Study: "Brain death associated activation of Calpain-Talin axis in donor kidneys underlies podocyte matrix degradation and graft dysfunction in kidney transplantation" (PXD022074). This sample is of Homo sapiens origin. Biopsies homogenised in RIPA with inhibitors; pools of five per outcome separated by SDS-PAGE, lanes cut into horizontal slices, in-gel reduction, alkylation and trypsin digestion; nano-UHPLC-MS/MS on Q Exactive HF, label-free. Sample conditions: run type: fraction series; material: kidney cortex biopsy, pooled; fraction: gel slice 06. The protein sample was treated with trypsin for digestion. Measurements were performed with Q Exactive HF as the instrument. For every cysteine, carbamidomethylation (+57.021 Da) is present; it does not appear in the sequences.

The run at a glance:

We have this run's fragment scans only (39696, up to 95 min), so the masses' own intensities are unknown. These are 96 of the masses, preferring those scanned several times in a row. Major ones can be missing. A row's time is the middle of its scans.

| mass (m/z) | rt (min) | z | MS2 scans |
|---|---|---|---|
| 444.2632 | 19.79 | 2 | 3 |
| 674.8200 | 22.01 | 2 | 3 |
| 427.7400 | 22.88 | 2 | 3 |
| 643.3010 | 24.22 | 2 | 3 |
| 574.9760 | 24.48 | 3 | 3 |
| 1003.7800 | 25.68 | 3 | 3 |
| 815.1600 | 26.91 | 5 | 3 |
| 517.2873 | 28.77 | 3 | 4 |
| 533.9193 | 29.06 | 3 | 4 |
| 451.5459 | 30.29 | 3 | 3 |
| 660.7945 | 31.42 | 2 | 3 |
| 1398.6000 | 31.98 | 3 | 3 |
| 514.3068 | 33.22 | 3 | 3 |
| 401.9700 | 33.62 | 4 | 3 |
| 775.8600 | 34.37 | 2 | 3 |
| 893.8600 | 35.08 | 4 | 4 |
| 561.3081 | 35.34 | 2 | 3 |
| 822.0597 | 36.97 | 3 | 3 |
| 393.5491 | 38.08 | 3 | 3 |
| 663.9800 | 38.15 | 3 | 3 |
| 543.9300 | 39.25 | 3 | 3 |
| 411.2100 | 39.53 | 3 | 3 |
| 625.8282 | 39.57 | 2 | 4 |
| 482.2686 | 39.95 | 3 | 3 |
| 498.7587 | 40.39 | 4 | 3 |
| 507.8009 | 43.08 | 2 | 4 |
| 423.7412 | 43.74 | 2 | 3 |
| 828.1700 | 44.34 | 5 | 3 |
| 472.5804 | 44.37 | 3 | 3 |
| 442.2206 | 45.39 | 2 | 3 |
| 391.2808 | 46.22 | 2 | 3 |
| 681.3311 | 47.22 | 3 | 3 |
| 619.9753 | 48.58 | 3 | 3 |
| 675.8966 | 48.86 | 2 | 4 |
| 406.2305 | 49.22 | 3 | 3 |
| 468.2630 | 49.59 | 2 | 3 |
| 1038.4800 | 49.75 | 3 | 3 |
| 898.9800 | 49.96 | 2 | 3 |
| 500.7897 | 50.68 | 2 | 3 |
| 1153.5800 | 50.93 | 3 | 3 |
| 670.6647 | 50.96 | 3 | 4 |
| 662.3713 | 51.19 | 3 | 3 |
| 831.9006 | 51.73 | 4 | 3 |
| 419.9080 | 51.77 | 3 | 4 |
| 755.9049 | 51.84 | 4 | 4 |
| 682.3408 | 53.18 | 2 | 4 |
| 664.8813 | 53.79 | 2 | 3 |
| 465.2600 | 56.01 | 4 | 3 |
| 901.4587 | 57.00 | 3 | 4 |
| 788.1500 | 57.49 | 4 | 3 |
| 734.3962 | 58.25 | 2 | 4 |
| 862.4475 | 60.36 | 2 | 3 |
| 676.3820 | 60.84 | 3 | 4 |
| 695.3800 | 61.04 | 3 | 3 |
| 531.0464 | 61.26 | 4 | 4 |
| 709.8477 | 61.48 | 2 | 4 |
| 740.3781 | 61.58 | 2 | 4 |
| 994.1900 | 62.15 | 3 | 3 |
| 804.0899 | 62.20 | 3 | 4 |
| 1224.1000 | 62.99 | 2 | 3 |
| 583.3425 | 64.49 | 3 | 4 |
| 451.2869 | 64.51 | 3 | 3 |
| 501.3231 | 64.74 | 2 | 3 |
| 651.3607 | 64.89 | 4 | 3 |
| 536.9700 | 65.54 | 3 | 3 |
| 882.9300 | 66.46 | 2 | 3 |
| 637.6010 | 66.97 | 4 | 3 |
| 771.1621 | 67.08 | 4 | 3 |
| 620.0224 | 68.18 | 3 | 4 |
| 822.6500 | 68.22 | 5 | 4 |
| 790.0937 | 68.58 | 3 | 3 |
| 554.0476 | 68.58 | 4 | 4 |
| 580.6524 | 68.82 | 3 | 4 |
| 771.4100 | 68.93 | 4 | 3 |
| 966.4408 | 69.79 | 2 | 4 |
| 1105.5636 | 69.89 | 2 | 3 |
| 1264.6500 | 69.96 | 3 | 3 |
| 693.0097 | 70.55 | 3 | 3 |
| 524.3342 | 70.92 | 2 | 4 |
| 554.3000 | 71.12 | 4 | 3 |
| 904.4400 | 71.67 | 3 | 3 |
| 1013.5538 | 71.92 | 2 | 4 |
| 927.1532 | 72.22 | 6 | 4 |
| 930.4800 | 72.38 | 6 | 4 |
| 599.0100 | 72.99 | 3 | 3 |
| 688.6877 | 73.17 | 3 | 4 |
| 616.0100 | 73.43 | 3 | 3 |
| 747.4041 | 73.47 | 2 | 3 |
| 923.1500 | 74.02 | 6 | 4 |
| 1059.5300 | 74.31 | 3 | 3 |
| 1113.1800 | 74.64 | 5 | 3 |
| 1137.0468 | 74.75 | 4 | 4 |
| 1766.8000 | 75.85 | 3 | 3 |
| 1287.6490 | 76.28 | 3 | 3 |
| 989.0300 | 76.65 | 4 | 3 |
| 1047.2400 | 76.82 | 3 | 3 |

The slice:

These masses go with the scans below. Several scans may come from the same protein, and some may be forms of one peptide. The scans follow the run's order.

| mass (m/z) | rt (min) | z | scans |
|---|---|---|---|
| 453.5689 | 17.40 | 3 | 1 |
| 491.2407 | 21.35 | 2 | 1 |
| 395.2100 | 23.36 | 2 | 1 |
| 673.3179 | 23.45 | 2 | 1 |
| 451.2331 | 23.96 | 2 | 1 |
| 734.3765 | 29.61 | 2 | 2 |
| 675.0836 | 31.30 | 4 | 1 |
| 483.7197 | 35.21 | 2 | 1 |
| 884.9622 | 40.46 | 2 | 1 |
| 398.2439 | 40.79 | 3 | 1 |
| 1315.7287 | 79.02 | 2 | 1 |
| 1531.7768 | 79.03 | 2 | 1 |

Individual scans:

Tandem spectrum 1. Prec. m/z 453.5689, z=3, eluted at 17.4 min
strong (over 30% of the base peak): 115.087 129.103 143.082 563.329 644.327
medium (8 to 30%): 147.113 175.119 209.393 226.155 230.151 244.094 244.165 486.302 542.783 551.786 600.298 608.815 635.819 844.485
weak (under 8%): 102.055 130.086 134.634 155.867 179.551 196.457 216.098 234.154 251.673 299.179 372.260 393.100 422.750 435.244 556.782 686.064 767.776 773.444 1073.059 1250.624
Peak identities: 147.113 is y1, 244.165 is y2, 372.260 is y3, 486.302 is y4, 844.485 is y7, 422.750 is y7++, 551.786 is y9++, 608.815 is y10++, 644.327 is y11++, 143.082 is b2, 129.103 is y1-H2O, 130.086 is y1-NH3, 226.155 is y2-H2O, 542.783 is y9-H2O++, 600.298 is y10-NH3++, 635.819 is y11-NH3++, 115.087 is a2, 216.098 is int NE-CO, 230.151 is int TK, 244.094 is int NE, 102.055 is imm. E
Proposed peptides:
#1 AANEEETKNKPK - 99%
From: Protein diaphanous homolog 2 (DIAPH2, O60879)

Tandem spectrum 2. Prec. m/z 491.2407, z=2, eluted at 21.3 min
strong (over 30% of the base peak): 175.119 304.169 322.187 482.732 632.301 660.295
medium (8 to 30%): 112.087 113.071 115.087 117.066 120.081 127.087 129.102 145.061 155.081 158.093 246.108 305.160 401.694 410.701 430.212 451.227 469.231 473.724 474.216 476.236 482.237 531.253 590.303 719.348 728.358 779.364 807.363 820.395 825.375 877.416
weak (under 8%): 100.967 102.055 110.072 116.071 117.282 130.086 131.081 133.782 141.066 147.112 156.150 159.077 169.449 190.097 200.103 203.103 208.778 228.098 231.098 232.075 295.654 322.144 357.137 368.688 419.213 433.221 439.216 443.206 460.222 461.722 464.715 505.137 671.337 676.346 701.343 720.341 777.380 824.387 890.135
Peak identities: 175.119 is y1, 322.187 is y2, 451.227 is y3, 304.169 is y4++, 368.688 is y5++, 419.213 is y6++, 145.061 is b2, 246.108 is b3, 531.253 is b5, 660.295 is b6, 807.363 is b7, 158.093 is y1-NH3, 305.160 is y2-NH3, 433.221 is y3-H2O, 590.303 is y4-NH3, 295.654 is y4-NH3++, 719.348 is y5-NH3, 820.395 is y6-NH3, 410.701 is y6-NH3++, 877.416 is y7-NH3, 439.216 is y7-NH3++, 228.098 is b3-H2O, 357.137 is b4-H2O, 117.066 is a2, 632.301 is a6, 779.364 is a7, 482.237 is parent-H2O++, 482.732 is parent-NH3++, 131.081 is int GT-CO, 141.066 is int GT-H2O, 159.077 is int GT, 203.103 is int TE-CO, 231.098 is int TE, 102.055 is imm. E, 112.087 is imm. R-NH3, 120.081 is imm. F
Proposed peptides:
#1 SGTEREFR - 99%
From: ADP/ATP translocase 3 (SLC25A6, P12236)

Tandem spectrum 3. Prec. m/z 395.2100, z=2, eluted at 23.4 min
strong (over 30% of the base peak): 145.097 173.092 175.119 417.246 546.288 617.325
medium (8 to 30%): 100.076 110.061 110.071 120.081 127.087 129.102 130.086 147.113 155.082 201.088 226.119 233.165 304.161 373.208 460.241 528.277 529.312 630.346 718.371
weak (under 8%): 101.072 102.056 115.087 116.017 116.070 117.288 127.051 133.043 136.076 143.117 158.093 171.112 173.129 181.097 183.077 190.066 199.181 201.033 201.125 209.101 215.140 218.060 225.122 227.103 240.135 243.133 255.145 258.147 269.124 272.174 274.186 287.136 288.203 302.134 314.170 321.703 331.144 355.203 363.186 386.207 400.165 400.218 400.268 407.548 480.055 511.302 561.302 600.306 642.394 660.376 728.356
Peak identities: 175.119 is y1, 304.161 is y2, 417.246 is y3, 546.288 is y4, 617.325 is y5, 718.371 is y6, 173.092 is b2, 158.093 is y1-NH3, 287.136 is y2-NH3, 400.218 is y3-NH3, 528.277 is y4-H2O, 155.082 is b2-H2O, 226.119 is b3-H2O, 145.097 is a2, 386.207 is parent-H2O++, 183.077 is int AE-H2O, 201.088 is int AE, 215.140 is int EL-CO, 225.122 is int EL-H2O, 243.133 is int EL, 302.134 is int TAE, 314.170 is int AEL, 102.056 is imm. E
Proposed peptides:
#1 ATAELER - 99%
From: Pleckstrin homology domain-containing family A member 5 (PLEKHA5, Q9HAU0)
Probably co-isolated: CGLSPEK (2+), giving 147.113 is y1, 218.060 is b2, 331.144 is b3, 373.208 is y3, 460.241 is y4, 630.346 is y6

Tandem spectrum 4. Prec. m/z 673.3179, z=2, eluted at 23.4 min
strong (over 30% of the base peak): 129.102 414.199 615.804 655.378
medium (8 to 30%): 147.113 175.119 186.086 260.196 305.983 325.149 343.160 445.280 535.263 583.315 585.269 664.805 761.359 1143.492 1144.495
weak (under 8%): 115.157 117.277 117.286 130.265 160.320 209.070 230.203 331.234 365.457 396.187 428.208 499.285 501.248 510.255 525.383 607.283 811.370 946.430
Peak identities: 175.119 is y1, 535.263 is y4, 761.359 is y6, 946.430 is y8, 615.804 is y10++, 585.269 is b5, 811.370 is b7, 607.283 is y10-NH3++, 664.805 is parent-NH3++
Proposed peptides:
#1 DRQGQPESCLR - 99%
From: Solute carrier family 22 member 6 (SLC22A6, Q4U2R8)

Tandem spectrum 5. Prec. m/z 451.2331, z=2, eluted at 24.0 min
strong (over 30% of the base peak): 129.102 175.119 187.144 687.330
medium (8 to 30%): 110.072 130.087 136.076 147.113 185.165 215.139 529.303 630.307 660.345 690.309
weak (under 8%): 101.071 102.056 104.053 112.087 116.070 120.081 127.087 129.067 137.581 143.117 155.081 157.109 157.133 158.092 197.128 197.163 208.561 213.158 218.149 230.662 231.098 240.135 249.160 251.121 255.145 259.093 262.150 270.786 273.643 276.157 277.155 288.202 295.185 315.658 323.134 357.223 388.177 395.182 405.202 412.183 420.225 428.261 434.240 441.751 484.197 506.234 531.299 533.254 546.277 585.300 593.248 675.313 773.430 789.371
Peak identities: 147.113 is y1, 276.157 is y2, 405.202 is y3, 533.254 is y5, 630.307 is y6, 315.658 is y6++, 687.330 is y7, 215.139 is b2, 129.102 is y1-H2O, 130.087 is y1-NH3, 388.177 is y3-NH3, 197.128 is b2-H2O, 187.144 is a2, 101.071 is int GA-CO, 127.087 is int GP-CO, 129.067 is int GA, 155.081 is int GP, 231.098 is int EE-CO, 259.093 is int EE, 102.056 is imm. E
Proposed peptides:
#1 TLGPGAEEK - 99%
From: Pleckstrin homology domain-containing family A member 5 (PLEKHA5, Q9HAU0)

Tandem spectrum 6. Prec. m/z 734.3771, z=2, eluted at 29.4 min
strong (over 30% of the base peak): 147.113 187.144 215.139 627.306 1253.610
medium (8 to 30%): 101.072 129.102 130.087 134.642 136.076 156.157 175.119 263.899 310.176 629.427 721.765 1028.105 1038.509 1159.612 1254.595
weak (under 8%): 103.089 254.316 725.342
Peak identities: 147.113 is y1, 310.176 is y2, 1038.509 is y9, 1253.610 is y11, 627.306 is y11++, 215.139 is b2, 129.102 is y1-H2O, 130.087 is y1-NH3, 187.144 is a2, 101.072 is imm. Q, 136.076 is imm. Y
Proposed peptides:
#1 TLSQDEGRGTLYK - 90%
From: Pleckstrin homology domain-containing family A member 5 (PLEKHA5, Q9HAU0)

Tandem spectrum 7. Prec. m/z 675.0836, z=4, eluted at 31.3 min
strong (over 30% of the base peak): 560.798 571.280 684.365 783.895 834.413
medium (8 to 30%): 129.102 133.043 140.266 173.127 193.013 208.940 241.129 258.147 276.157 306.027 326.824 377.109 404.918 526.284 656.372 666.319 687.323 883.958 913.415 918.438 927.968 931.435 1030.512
Peak identities: 276.157 is y2, 687.323 is y7, 783.895 is y15++, 834.413 is y16++, 883.958 is y17++, 571.280 is b5, 684.365 is b6, 931.435 is b8, 1030.512 is b9, 129.102 is y1-H2O, 258.147 is y2-H2O, 241.129 is b2-NH3, 913.415 is b8-H2O, 656.372 is a6, 666.319 is int PSTHDK, 133.043 is imm. C(cam)
Proposed peptides:
#1 TRPESICSVTPSTHDKTLGPGAEEK - 90%
From: Pleckstrin homology domain-containing family A member 5 (PLEKHA5, Q9HAU0)

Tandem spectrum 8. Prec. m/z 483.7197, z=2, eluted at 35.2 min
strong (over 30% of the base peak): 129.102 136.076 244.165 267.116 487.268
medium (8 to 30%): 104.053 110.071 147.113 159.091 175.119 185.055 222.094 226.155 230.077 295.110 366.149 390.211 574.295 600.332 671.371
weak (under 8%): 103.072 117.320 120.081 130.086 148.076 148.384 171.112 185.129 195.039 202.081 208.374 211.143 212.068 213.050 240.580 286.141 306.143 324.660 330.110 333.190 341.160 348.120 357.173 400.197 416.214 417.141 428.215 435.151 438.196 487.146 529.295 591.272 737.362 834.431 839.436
Peak identities: 147.113 is y1, 333.190 is y2, 390.211 is y3, 487.268 is y4, 574.295 is y5, 737.362 is y6, 230.077 is b2, 129.102 is y1-H2O, 130.086 is y1-NH3, 212.068 is b2-H2O, 213.050 is b2-NH3, 202.081 is a2, 341.160 is int PGW, 136.076 is imm. Y, 159.091 is imm. W
Proposed peptides:
#1 DNYSPGWK - 99%
From: Bifunctional glutamate/proline--tRNA ligase (EPRS1, P07814)
Probably co-isolated: MYAALGDPK (2+), giving 244.165 is y2, 295.110 is b2, 366.149 is b3, 416.214 is y4, 529.295 is y5, 600.332 is y6, 671.371 is y7, 834.431 is y8

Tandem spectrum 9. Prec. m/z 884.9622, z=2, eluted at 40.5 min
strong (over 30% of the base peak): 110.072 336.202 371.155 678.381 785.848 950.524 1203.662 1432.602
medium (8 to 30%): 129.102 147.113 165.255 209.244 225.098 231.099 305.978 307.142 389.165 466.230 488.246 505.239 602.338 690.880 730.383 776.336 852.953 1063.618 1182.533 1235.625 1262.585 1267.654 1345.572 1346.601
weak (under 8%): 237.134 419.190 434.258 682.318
Peak identities: 147.113 is y1, 434.258 is y4, 678.381 is y6, 950.524 is y9, 1063.618 is y10, 1267.654 is y12, 690.880 is y13++, 389.165 is b4, 129.102 is y1-H2O, 1203.662 is y12-CH4SO, 371.155 is b4-H2O, 852.953 is parent-CH4SO++
Proposed peptides:
#1 GTTEIGM(ox)IGSKPFSTVK - 90%
From: Pleckstrin homology domain-containing family A member 5 (PLEKHA5, Q9HAU0)

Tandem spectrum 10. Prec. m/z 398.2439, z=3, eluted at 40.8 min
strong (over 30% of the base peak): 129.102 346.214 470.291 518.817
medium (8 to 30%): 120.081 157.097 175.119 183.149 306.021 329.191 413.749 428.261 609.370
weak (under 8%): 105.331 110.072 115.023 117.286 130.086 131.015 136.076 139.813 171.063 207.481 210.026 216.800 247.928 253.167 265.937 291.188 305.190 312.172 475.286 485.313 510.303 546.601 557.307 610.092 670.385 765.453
Peak identities: 175.119 is y1, 329.191 is y3, 428.261 is y4, 557.307 is y5, 670.385 is y6, 413.749 is y7++, 470.291 is y8++, 518.817 is y9++, 346.214 is y9+++, 157.097 is b2, 765.453 is b7, 312.172 is y3-NH3, 510.303 is y9-NH3++, 253.167 is b5-H2O++, 129.102 is a2, 609.370 is int PIRLE
Proposed peptides:
#1 GVPIRLEVGPR - 99%
From: Bifunctional glutamate/proline--tRNA ligase (EPRS1, P07814)

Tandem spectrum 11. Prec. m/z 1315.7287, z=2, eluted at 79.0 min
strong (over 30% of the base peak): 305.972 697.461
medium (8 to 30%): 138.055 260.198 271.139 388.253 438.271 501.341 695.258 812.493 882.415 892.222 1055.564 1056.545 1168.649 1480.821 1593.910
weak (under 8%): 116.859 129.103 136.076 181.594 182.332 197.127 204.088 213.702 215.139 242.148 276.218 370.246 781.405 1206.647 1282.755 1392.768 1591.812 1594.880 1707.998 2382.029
Peak identities: 260.198 is y2, 388.253 is y3, 501.341 is y4, 697.461 is y6, 812.493 is y7, 1055.564 is y9, 1168.649 is y10, 1480.821 is y13, 1593.910 is y14, 129.103 is y1-H2O, 1392.768 is y12-NH3, 695.258 is b6-NH3, 197.127 is int PV, 242.148 is int QL, 271.139 is int NGV, 438.271 is int PVLQ, 136.076 is imm. Y
Proposed peptides:
#1 FYTENGVLLLAQLLNEDPVLQLK - 90%
From: Rab3 GTPase-activating protein non-catalytic subunit (RAB3GAP2, Q9H2M9)

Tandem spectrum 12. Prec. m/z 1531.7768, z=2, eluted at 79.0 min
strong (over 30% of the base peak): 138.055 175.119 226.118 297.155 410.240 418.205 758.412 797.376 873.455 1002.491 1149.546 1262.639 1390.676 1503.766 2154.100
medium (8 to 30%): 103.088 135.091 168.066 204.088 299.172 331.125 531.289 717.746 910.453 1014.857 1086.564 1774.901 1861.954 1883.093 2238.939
Peak identities: 175.119 is y1, 418.205 is y3, 531.289 is y4, 758.412 is y6, 873.455 is y7, 1002.491 is y8, 1149.546 is y9, 1262.639 is y10, 1390.676 is y11, 1503.766 is y12, 1774.901 is y15, 1861.954 is y16, 299.172 is b3, 797.376 is b8, 910.453 is b9, 226.118 is int PQ, 297.155 is int PQA, 331.125 is int QSD, 410.240 is int PQAL
Proposed peptides:
#1 GIQSDPQALGSFSGTLLQIFEDNLLNER - 99%
From: Tubulin-specific chaperone D (TBCD, Q9BTW9)

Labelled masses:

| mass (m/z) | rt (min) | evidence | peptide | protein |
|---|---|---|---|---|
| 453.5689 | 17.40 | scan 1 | AANEEETKNKPK | DIAPH2 |
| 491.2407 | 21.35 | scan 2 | SGTEREFR | SLC25A6 |
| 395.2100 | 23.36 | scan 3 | ATAELER | PLEKHA5 |
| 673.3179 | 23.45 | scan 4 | DRQGQPESCLR | SLC22A6 |
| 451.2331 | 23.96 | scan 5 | TLGPGAEEK | PLEKHA5 |
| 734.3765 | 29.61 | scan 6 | TLSQDEGRGTLYK | PLEKHA5 |
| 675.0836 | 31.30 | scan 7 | TRPESICSVTPSTHDKTLGPGAEEK | PLEKHA5 |
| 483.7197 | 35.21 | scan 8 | DNYSPGWK | EPRS1 |
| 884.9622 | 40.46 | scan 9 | GTTEIGM(ox)IGSKPFSTVK | PLEKHA5 |
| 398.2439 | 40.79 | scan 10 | GVPIRLEVGPR | EPRS1 |
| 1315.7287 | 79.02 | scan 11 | FYTENGVLLLAQLLNEDPVLQLK | RAB3GAP2 |
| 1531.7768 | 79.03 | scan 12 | GIQSDPQALGSFSGTLLQIFEDNLLNER | TBCD |

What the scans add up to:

- Scans 3, 5, 6, 7 and 9: 5 peptides of Pleckstrin homology domain-containing family A member 5 (PLEKHA5, Q9HAU0). These scans cover residues 467-491, 615-627, 711-717 and 780-796 of its 1116 residues.
- Scans 8 and 10: 2 peptides of Bifunctional glutamate/proline--tRNA ligase (EPRS1, P07814). These scans cover residues 1347-1354 and 1362-1372 of its 1512 residues.